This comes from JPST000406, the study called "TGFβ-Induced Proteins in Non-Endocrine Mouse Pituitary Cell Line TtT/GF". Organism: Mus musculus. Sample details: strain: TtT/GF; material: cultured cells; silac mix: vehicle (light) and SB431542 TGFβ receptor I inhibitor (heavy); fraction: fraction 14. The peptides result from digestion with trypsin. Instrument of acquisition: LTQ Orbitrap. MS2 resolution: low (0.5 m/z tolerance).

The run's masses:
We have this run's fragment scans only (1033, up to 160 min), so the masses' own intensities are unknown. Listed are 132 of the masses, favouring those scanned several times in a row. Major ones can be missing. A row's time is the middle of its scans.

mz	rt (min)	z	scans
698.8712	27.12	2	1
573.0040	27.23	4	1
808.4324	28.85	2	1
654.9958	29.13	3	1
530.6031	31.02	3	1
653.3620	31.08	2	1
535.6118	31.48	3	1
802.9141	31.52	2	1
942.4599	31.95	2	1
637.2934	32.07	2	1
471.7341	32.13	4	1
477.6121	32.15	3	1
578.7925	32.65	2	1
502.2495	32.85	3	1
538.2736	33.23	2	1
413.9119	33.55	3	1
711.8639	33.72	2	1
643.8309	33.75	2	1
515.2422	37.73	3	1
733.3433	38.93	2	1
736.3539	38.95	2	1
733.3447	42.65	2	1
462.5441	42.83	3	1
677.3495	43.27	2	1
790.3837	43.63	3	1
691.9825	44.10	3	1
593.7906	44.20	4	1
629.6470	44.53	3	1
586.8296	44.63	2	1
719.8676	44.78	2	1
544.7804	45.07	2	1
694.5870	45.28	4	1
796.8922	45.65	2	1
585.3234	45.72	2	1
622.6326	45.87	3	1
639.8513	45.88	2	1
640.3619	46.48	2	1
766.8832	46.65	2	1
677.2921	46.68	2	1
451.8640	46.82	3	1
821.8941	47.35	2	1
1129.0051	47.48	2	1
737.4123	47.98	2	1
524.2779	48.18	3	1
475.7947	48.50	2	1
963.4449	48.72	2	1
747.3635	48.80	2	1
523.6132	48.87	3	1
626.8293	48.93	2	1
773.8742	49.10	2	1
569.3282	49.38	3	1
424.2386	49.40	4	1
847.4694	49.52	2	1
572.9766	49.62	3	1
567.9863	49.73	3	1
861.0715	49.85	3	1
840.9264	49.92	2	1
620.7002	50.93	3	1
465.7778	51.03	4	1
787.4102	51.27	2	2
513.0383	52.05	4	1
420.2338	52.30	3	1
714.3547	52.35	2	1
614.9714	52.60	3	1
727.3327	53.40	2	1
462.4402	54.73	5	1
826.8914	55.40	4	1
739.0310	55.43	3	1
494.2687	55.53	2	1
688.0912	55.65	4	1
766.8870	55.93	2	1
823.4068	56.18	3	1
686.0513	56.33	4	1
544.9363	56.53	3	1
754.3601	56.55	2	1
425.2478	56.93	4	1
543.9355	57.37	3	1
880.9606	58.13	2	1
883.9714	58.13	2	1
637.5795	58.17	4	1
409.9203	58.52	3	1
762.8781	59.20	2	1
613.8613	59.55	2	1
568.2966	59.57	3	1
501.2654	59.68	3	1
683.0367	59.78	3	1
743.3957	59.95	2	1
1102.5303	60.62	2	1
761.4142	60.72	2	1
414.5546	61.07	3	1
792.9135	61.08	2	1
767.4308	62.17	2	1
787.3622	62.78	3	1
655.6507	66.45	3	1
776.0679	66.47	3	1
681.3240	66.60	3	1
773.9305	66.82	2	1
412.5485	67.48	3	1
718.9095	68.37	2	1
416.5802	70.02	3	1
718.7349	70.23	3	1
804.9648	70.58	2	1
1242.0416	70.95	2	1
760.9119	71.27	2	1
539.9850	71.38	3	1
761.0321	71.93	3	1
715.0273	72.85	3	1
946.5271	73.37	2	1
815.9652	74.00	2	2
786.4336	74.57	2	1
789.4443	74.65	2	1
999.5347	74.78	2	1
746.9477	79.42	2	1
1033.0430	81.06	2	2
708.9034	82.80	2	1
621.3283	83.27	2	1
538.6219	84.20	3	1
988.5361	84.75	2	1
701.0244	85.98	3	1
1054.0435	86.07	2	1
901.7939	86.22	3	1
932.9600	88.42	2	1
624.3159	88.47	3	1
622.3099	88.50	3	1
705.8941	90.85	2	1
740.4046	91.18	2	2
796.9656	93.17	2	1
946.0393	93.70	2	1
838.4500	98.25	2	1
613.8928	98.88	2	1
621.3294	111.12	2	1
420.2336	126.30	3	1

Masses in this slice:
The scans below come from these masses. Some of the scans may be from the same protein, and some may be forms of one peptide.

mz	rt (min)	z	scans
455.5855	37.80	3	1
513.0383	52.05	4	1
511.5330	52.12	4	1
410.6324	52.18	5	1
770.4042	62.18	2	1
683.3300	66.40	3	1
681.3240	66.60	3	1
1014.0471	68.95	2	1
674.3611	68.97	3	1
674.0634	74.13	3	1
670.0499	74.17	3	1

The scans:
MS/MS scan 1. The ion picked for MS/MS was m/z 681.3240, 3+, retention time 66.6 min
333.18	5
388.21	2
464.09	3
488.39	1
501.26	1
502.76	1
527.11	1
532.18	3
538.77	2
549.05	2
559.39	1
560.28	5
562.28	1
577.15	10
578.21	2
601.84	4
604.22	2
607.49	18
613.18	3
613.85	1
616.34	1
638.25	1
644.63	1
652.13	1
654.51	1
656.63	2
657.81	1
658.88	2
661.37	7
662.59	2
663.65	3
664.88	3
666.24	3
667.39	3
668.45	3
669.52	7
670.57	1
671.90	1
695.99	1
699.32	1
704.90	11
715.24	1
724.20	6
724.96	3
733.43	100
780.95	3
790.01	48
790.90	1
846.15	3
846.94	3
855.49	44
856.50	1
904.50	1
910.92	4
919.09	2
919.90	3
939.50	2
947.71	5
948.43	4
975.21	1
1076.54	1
Ranking: {"FGQMLGSNMTEFHSQISK": "confident"}
Marked peaks: {"b3+": 333.18, "b4+": 464.09, "b5+": 577.15, "b5+ isotope": 578.21, "y16-H2O+++": 607.49, "y11++": 661.37, "y12++": 704.90, "y13++": 733.43, "y14++": 790.01, "y15++": 855.49}

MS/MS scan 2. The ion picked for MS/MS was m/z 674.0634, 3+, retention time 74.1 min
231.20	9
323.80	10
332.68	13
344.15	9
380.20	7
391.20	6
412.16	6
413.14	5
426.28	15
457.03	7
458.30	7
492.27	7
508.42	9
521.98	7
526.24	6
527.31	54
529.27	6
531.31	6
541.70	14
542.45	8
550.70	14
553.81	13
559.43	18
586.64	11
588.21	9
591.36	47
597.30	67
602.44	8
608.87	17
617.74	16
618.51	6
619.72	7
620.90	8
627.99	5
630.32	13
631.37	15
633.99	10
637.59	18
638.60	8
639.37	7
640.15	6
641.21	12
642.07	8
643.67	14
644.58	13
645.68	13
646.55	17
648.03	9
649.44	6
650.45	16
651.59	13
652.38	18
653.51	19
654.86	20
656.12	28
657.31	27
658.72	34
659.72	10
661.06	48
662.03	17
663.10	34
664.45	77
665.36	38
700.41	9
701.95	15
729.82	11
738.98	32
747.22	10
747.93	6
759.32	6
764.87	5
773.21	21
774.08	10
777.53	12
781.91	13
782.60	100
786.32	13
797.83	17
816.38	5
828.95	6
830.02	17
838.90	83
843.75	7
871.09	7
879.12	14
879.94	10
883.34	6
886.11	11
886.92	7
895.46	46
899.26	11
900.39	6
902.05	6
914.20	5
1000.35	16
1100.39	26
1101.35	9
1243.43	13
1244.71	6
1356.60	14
Ranking: {"TEILSLEK[Label:13C(6)]PLLLHTGMGR[Label:13C(6)]": "confident"}
Marked peaks: {"b2+": 231.20, "y6++": 332.68, "b3+": 344.15, "y4+": 426.28, "b5-H2O+": 526.24, "y5+": 527.31, "y10++": 550.70, "y16+++": 597.30, "y11++": 617.74, "y6+": 664.45, "y6+ isotope": 665.36, "y13++": 738.98, "y7-H2O+": 759.32, "y7+": 777.53, "y14++": 782.60, "b7+": 786.32, "b14++": 797.83, "y15++": 838.90, "y16++": 895.46}

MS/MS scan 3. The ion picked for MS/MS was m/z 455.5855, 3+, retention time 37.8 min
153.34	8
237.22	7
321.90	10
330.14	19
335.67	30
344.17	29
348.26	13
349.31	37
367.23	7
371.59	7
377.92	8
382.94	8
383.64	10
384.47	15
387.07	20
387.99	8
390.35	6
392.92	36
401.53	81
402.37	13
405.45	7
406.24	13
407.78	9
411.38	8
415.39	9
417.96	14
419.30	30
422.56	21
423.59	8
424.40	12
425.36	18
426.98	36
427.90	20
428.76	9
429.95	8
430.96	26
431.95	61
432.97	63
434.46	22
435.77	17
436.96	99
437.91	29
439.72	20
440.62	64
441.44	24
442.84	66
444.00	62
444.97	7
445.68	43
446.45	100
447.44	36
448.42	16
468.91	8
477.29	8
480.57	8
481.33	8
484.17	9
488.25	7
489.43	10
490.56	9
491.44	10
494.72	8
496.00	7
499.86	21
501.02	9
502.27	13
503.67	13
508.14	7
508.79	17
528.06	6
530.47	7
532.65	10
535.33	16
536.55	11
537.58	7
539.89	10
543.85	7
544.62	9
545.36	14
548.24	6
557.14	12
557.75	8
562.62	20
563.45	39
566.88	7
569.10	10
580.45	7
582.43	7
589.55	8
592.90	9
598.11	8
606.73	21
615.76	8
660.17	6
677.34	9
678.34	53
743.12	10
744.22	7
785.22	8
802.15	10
Ranking: {"K[Label:13C(6)]HDNWDLTPVK[Label:13C(6)]": "confident"}
Marked peaks: {"y1+": 153.34, "b5++": 344.17, "y3+": 349.31, "b6-H2O++": 392.92, "b6++": 401.53, "y7++": 432.97, "b8++": 508.79, "y5+": 563.45, "y10++": 615.76, "y6+": 678.34}

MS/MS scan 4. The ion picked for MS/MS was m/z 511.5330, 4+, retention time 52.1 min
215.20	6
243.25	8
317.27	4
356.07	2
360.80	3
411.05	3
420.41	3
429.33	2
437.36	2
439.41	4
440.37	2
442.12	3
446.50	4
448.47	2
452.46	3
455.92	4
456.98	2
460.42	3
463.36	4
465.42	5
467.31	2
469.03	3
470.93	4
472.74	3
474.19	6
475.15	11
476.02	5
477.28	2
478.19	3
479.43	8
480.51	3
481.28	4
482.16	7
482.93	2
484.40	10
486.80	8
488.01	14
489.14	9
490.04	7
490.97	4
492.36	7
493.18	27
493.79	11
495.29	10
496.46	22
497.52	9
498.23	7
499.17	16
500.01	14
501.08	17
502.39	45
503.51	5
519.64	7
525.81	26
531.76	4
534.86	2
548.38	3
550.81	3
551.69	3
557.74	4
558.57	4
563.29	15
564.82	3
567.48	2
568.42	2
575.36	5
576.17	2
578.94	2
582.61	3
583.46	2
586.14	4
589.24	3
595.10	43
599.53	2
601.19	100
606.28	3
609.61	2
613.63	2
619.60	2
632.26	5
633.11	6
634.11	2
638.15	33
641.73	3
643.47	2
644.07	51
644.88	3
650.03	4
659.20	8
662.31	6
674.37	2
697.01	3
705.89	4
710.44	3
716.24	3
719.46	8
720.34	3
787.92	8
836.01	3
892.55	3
Ranking: {"IEILHGSEHVAHSPYILK": "confident"}
Marked peaks: {"b2+ or y2-NH3+": 243.25, "y14+++": 525.81, "y16+++": 601.19, "b5+": 606.28, "y17+++": 644.07, "y14++": 787.92}

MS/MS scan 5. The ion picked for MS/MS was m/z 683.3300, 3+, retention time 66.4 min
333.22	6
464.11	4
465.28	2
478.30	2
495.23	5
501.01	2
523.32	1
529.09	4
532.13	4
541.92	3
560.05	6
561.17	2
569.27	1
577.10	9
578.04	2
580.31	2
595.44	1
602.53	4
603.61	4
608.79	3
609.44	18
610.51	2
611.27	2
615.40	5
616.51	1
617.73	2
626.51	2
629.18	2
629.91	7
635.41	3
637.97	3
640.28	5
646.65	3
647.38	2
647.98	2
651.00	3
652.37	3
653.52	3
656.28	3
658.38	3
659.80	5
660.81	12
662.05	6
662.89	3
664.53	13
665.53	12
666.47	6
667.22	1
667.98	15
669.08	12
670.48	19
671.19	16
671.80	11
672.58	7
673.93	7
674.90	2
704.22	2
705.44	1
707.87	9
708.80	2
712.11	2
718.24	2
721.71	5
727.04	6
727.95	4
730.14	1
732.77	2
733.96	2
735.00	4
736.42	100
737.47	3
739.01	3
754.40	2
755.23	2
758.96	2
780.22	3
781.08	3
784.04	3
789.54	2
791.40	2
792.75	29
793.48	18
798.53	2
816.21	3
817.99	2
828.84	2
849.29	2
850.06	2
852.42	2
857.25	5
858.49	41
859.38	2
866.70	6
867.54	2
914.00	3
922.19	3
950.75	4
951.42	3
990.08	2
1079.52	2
Against scan 1, this peptide measures about 6.02 Da heavier. The peaks in common include that scan's b3+, b4+ and b5+. Shifted by that mass, divided by the ion's charge: that scan's y11++ to 664.53, y12++ to 707.87, y13++ to 736.42, y14++ to 792.75, y15++ to 858.49.
Ranking: {"FGQMLGSNMTEFHSQISK[Label:13C(6)]": "confident"}
Marked peaks: {"b3+": 333.22, "b4+": 464.11, "b4+ isotope": 465.28, "b5+": 577.10, "b5+ isotope": 578.04, "y16-H2O+++": 609.44, "y11++": 664.53, "y12++": 707.87, "y13++": 736.42, "y14++": 792.75, "y15++": 858.49}

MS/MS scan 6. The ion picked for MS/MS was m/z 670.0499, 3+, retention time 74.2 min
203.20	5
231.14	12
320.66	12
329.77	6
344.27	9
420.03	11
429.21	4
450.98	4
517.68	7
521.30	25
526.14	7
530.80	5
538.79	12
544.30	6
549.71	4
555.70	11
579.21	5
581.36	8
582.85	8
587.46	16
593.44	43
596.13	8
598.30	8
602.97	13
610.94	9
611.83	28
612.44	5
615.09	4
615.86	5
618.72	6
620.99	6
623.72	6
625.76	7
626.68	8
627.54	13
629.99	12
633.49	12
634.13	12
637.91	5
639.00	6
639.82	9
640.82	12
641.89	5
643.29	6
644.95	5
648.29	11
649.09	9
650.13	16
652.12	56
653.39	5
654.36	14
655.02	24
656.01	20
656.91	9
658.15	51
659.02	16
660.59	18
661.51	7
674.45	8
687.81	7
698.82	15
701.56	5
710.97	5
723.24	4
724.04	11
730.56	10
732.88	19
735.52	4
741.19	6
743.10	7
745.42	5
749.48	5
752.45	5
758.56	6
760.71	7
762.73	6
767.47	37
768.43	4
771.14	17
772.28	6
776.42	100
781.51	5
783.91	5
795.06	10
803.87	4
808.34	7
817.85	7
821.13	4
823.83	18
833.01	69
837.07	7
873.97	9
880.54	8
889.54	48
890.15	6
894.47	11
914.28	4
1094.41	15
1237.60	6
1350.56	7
Compared with scan 2, the neutral mass is about 12.04 Da lighter. Shared peaks include that scan's b2+. Moved by the same mass, divided by the ion's charge: that scan's y11++ to 611.83, y13++ to 732.88, y14++ to 776.42, y15++ to 833.01, y16++ to 889.54.
Ranking: {"TEILSLEKPLLLHTGMGR": "confident"}
Marked peaks: {"b2+": 231.14, "y4+": 420.03, "y5+": 521.30, "b5-H2O+": 526.14, "y10-H2O++": 538.79, "b5+": 544.30, "y15+++": 555.70, "y16+++": 593.44, "y11++": 611.83, "y6+": 658.15, "y6+ isotope": 659.02, "y13++": 732.88, "y14-H2O++": 767.47, "y7+": 771.14, "y7+ isotope": 772.28, "y14++": 776.42, "b14++": 795.06, "b15++ or y15-H2O++": 823.83, "y15++": 833.01, "y16++": 889.54, "b8+": 914.28, "y10+": 1094.41, "b11+": 1237.60, "b12+": 1350.56}

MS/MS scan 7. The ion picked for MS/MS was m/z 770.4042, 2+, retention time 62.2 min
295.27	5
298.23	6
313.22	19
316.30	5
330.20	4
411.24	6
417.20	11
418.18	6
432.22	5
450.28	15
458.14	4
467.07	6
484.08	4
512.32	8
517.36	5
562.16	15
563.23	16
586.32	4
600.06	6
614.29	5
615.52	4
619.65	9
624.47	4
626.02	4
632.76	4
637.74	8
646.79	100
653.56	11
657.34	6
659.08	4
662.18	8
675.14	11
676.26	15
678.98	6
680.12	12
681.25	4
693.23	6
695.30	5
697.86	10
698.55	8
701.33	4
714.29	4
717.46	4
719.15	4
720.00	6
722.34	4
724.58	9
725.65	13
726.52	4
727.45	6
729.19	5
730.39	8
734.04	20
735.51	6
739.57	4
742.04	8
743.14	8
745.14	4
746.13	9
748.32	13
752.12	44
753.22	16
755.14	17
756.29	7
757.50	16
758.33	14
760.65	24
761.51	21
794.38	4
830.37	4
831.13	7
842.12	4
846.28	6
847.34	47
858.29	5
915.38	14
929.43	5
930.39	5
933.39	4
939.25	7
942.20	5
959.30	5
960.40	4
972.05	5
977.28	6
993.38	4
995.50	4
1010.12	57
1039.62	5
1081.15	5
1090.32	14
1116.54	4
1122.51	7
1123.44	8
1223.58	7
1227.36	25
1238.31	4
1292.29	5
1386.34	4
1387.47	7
Ranking: {"TSLDLYANVIHC[Carbamidomethyl]K[Label:13C(6)]": "confident"}
Marked peaks: {"y2+": 313.22, "b4+": 417.20, "y3-H2O+": 432.22, "y3+": 450.28, "b5-H2O+": 512.32, "y9++": 562.16, "y4+": 563.23, "y10++": 619.65, "y5+": 662.18, "b6-H2O+": 675.14, "b6+": 693.23, "y7-NH3+": 830.37, "y7+": 847.34, "b9-H2O+": 959.30, "b9+": 977.28, "y8-NH3+": 993.38, "y8+": 1010.12, "b10+": 1090.32, "y9+": 1123.44, "b11+": 1227.36, "b12+": 1387.47}

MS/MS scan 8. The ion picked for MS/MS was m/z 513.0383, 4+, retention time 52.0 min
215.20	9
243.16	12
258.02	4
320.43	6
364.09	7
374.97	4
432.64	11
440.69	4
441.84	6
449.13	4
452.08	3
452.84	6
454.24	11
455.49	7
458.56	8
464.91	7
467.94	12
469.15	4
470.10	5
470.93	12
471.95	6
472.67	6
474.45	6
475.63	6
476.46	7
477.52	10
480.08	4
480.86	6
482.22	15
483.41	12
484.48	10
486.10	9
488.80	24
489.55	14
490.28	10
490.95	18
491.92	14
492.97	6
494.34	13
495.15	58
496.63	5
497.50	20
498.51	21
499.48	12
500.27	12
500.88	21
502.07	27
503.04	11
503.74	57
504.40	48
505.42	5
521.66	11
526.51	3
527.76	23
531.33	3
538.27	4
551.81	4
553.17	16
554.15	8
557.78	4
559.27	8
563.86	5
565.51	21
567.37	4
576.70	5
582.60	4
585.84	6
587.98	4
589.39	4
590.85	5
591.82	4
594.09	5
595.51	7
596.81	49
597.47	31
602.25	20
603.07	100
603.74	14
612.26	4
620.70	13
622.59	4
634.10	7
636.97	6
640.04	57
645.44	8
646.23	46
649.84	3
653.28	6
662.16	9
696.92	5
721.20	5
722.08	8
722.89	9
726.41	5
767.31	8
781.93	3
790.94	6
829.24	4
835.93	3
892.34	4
Ranking: {"IEILHGSEHVAHSPYILK[Label:13C(6)]": "confident"}
Marked peaks: {"a2+": 215.20, "b2+": 243.16, "y8++": 467.94, "y13+++": 482.22, "b14+++": 503.74, "y15+++": 565.51, "y16+++": 603.07, "b6-H2O+": 645.44, "y17+++": 646.23, "y6+": 726.41}

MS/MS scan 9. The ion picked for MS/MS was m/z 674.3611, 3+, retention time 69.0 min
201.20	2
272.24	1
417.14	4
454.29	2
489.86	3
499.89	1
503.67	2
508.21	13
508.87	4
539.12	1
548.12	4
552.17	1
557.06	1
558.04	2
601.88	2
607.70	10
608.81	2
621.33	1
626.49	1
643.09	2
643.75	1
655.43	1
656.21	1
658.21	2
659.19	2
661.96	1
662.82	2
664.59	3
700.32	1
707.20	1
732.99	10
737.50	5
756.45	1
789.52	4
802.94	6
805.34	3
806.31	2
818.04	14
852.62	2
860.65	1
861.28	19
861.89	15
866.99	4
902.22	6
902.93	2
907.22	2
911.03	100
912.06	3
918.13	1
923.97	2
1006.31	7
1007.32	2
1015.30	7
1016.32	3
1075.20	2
Ranking: {"TVVSGLVNHVPLEQMQNR": "confident"}
Marked peaks: {"b2+": 201.20, "y3+": 417.14, "y8++": 508.21, "y4+": 548.12, "y16+++": 607.70, "y5-NH3+": 659.19, "y12++": 732.99, "b14++": 737.50, "y13++": 789.52, "b15++": 802.94, "y6+": 805.34, "y6+ isotope": 806.31, "y14++": 818.04, "y15++": 861.28, "b16++": 866.99, "b9+": 907.22, "y16++": 911.03, "b17++": 923.97, "b10+": 1006.31, "b10+ isotope": 1007.32, "y8+": 1015.30, "y8+ isotope": 1016.32}

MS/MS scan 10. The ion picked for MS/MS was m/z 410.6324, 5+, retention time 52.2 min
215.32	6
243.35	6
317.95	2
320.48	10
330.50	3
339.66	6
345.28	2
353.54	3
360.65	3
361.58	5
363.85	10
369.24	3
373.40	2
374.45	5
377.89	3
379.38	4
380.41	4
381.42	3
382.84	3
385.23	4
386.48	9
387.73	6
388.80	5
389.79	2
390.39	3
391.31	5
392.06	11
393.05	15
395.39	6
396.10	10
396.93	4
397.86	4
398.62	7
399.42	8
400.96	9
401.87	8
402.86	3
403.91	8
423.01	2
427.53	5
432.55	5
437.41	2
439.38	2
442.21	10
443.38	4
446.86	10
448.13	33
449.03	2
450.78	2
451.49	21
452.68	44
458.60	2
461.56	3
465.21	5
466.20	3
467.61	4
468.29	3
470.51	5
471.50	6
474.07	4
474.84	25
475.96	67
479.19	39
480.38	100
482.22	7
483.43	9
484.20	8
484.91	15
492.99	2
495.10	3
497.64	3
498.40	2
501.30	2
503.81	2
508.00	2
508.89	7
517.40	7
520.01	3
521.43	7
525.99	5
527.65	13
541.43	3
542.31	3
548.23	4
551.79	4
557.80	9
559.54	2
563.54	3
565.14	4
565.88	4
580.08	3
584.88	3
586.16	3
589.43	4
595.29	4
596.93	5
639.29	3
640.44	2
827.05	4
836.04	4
Ranking: {"IEILHGSEHVAHSPYILK[Label:13C(6)]": "confident"}
Marked peaks: {"y5++": 320.48, "y6++": 363.85, "y3+": 379.38, "b12+++": 442.21, "y14+++": 527.65, "y4+": 542.31, "b15+++": 557.80}

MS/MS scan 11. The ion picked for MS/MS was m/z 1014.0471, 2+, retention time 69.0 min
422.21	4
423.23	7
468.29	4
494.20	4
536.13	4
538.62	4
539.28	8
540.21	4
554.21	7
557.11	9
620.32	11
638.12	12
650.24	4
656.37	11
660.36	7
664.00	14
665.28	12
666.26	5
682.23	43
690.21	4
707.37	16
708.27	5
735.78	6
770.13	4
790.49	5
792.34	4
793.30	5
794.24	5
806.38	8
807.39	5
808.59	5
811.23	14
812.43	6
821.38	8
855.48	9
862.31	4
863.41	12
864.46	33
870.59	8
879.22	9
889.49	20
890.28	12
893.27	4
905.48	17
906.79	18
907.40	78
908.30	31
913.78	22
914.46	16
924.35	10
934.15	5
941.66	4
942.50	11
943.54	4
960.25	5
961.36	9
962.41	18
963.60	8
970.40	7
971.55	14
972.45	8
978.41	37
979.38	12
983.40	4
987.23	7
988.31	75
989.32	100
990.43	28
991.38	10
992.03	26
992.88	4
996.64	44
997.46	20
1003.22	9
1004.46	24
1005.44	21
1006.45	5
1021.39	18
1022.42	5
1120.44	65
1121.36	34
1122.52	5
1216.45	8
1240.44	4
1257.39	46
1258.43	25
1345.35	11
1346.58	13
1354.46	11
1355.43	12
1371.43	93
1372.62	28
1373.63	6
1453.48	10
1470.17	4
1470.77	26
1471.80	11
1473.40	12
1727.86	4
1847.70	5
Compared with scan 9, this peptide measures about 6.02 Da heavier. The peaks in common include that scan's b9+ and b10+. Shifted by that mass, divided by the ion's charge: scan 9's y3+ to 423.23, y4+ to 554.21, y6+ to 811.23, y8+ to 1021.39, y12++ to 735.78.
Ranking: {"TVVSGLVNHVPLEQMQNR[Label:13C(6)]": "confident"}
Marked peaks: {"y3+": 423.23, "y4-H2O+": 536.13, "b6-H2O+": 539.28, "y4+": 554.21, "b6+": 557.11, "y10-H2O++": 620.32, "b7-H2O+": 638.12, "b7+": 656.37, "y5+": 682.23, "y12++": 735.78, "y13++": 792.34, "y6-H2O+": 793.30, "y6+": 811.23, "y15-H2O++": 855.48, "y15++": 864.46, "b9+": 907.40, "b9+ isotope": 908.30, "y16++": 913.78, "y7+": 924.35, "b10+": 1006.45, "y8+": 1021.39, "y8+ isotope": 1022.42, "y9+": 1120.44, "y9+ isotope": 1121.36, "b12+": 1216.45, "y10-NH3+": 1240.44, "y10+": 1257.39, "y10+ isotope": 1258.43, "y11-NH3+": 1354.46, "y11-NH3+ isotope": 1355.43, "y11+": 1371.43, "y11+ isotope": 1372.62, "y12+": 1470.77, "y12+ isotope": 1471.80, "y15+": 1727.86}

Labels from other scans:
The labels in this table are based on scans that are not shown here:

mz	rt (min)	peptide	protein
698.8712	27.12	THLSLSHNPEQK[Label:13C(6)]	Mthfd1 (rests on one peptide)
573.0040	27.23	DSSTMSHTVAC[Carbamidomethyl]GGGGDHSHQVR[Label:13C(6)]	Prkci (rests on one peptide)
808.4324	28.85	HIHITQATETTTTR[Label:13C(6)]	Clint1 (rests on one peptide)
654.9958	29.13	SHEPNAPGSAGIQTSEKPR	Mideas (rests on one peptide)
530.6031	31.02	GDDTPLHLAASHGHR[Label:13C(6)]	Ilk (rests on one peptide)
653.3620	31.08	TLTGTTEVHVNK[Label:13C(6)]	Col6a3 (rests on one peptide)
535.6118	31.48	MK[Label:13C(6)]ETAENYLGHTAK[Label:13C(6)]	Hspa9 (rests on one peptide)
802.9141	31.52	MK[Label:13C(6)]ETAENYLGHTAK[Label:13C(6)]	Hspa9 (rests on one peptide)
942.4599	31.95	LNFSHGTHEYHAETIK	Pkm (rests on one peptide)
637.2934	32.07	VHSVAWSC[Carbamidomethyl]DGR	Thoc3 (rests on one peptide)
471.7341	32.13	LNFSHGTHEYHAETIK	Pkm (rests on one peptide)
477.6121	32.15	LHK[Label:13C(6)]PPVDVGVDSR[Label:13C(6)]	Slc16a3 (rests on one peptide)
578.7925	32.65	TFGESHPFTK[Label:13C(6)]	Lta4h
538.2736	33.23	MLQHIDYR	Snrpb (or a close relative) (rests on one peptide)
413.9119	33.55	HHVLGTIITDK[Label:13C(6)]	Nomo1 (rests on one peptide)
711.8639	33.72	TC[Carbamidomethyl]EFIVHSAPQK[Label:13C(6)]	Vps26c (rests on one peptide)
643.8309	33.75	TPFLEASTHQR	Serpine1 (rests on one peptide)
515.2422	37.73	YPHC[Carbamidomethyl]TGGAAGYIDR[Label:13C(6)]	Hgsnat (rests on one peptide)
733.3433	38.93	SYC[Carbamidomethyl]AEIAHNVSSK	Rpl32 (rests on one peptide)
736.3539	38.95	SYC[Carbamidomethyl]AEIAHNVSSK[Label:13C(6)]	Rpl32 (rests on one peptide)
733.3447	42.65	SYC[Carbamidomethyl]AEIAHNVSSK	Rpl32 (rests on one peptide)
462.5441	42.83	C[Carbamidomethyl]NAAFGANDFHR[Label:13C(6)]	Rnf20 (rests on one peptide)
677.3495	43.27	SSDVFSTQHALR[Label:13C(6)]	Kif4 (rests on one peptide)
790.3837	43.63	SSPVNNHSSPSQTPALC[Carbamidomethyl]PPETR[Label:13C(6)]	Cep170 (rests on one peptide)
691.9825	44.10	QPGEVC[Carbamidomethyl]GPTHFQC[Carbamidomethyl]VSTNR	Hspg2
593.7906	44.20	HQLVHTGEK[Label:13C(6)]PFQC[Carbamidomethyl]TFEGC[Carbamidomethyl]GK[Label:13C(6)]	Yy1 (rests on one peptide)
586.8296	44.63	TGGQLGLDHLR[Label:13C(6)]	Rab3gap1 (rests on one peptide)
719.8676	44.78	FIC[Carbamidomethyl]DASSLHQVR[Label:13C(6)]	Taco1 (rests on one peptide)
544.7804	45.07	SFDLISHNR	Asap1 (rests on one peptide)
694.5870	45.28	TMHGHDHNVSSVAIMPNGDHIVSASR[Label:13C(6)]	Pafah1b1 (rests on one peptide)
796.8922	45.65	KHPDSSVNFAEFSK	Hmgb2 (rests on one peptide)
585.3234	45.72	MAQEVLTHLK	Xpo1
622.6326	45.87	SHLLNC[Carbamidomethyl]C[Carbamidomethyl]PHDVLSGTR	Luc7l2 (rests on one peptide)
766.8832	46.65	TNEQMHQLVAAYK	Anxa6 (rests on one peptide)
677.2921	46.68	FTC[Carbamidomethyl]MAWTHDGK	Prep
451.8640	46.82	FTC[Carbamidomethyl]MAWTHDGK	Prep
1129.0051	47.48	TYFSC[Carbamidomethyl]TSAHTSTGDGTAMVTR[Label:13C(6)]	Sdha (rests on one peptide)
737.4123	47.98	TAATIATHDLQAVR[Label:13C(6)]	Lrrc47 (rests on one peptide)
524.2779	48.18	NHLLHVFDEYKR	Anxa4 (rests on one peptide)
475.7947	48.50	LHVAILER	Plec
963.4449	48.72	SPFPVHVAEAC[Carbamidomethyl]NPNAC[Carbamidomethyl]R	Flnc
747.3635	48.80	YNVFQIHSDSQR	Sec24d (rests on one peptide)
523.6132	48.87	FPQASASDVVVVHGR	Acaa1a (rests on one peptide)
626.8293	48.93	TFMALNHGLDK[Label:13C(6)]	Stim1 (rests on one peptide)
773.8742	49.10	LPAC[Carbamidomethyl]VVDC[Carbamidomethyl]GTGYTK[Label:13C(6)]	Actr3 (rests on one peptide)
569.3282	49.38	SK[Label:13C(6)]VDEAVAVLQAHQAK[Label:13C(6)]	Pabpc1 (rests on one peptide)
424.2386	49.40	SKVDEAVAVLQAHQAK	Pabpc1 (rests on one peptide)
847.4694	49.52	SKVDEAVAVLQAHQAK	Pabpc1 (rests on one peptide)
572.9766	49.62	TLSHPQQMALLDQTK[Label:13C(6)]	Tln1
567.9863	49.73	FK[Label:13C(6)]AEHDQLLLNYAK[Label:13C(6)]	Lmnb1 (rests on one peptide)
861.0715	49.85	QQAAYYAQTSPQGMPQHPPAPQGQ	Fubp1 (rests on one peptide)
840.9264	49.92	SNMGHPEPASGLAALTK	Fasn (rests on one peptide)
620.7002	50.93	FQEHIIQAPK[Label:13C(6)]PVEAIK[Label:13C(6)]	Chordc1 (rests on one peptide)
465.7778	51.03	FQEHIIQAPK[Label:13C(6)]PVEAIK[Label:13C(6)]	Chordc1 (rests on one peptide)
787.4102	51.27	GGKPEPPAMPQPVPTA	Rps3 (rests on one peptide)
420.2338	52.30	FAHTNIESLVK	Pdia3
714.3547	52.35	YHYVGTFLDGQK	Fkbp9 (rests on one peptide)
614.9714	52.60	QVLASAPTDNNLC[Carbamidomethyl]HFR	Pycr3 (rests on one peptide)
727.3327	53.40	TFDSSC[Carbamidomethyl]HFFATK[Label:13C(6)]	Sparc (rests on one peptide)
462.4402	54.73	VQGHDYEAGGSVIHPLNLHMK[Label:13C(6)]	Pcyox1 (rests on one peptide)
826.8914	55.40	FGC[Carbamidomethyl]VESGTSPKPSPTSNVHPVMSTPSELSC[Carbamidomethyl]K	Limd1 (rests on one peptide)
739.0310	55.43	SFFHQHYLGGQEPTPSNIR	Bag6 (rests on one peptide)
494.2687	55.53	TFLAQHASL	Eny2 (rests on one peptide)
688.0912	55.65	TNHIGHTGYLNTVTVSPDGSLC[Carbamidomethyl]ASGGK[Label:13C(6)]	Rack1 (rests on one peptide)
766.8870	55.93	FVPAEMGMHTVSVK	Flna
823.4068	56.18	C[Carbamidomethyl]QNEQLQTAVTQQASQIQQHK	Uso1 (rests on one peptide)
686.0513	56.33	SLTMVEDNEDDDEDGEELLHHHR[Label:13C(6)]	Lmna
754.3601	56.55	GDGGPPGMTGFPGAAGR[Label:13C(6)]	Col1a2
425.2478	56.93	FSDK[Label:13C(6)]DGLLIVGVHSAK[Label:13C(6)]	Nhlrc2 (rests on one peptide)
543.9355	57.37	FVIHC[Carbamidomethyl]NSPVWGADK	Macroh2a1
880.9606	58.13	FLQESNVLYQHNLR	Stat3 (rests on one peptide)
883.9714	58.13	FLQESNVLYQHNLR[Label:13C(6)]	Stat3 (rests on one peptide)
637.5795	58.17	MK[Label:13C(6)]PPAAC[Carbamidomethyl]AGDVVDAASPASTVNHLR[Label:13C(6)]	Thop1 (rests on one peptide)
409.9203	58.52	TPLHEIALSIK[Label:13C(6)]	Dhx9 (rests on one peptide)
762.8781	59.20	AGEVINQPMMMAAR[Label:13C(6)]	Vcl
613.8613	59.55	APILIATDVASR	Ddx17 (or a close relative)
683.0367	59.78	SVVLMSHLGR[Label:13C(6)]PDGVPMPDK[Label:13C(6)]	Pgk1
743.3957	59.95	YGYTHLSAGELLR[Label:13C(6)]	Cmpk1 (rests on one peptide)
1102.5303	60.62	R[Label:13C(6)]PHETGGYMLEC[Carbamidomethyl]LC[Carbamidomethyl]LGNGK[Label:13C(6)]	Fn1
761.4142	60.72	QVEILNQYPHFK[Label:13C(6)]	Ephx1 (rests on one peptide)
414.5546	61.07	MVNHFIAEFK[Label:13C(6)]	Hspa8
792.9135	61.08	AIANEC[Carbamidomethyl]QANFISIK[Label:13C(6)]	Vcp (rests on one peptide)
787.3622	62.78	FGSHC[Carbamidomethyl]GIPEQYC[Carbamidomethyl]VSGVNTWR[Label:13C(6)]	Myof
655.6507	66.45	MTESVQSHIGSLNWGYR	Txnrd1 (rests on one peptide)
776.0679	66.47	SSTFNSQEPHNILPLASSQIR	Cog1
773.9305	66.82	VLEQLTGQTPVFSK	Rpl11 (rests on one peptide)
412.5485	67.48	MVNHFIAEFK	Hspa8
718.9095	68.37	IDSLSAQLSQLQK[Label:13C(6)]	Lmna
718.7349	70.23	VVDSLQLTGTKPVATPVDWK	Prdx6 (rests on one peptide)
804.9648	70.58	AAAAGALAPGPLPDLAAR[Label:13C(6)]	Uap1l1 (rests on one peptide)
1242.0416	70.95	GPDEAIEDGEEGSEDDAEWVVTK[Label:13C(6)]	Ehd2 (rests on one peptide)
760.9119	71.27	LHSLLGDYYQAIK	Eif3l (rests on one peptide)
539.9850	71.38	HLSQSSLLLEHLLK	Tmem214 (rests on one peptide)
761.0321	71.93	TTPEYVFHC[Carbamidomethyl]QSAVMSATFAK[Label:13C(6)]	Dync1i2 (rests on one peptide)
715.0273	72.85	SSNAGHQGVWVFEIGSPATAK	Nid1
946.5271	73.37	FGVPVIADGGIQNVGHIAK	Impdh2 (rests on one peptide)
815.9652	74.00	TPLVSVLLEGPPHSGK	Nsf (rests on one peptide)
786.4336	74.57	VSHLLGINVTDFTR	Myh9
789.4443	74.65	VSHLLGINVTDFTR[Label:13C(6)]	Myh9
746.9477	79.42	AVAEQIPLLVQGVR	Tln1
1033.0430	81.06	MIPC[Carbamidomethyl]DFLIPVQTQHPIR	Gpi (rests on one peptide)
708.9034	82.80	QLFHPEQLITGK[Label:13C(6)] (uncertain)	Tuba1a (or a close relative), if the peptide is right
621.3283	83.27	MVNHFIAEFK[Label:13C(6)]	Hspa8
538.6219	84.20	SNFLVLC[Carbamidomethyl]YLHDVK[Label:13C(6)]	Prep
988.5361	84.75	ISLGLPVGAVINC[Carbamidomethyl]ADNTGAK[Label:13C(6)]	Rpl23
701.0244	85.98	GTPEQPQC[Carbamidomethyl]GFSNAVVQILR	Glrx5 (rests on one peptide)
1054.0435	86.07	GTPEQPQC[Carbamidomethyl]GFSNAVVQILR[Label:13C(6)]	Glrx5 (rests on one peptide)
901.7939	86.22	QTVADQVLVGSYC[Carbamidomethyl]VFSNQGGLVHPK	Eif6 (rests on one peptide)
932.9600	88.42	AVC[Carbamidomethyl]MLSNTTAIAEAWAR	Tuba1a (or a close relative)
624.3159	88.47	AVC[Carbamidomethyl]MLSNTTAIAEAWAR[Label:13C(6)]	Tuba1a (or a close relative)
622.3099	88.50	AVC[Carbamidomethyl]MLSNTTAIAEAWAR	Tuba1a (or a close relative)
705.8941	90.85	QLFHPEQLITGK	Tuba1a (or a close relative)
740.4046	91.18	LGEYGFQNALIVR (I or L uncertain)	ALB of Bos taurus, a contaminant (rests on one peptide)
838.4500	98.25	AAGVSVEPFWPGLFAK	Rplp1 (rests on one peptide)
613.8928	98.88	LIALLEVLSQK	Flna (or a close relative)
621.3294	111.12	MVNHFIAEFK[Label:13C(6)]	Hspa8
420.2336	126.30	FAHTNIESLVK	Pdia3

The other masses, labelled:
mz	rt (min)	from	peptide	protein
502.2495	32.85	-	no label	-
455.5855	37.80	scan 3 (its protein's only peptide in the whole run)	K[Label:13C(6)]HDNWDLTPVK[Label:13C(6)]	Pon3 (rests on one peptide)
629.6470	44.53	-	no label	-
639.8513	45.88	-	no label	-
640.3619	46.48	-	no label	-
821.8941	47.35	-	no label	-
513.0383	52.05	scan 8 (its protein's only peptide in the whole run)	IEILHGSEHVAHSPYILK[Label:13C(6)]	Poglut3 (rests on one peptide)
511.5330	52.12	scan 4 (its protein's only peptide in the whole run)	IEILHGSEHVAHSPYILK	Poglut3 (rests on one peptide)
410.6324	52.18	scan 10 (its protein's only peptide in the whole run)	IEILHGSEHVAHSPYILK[Label:13C(6)]	Poglut3 (rests on one peptide)
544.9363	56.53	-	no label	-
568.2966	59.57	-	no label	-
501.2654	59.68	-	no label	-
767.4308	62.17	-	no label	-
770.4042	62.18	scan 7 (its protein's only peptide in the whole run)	TSLDLYANVIHC[Carbamidomethyl]K[Label:13C(6)]	Idh3g (rests on one peptide)
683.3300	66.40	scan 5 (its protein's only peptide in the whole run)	FGQMLGSNMTEFHSQISK[Label:13C(6)]	Dync1h1 (rests on one peptide)
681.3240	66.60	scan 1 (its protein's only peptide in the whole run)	FGQMLGSNMTEFHSQISK	Dync1h1 (rests on one peptide)
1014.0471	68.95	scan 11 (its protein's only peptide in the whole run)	TVVSGLVNHVPLEQMQNR[Label:13C(6)]	Aimp1 (rests on one peptide)
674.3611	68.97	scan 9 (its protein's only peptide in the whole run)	TVVSGLVNHVPLEQMQNR	Aimp1 (rests on one peptide)
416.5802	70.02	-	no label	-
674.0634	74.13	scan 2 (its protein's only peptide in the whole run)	TEILSLEK[Label:13C(6)]PLLLHTGMGR[Label:13C(6)]	Nif3l1 (rests on one peptide)
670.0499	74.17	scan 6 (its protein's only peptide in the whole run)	TEILSLEKPLLLHTGMGR	Nif3l1 (rests on one peptide)
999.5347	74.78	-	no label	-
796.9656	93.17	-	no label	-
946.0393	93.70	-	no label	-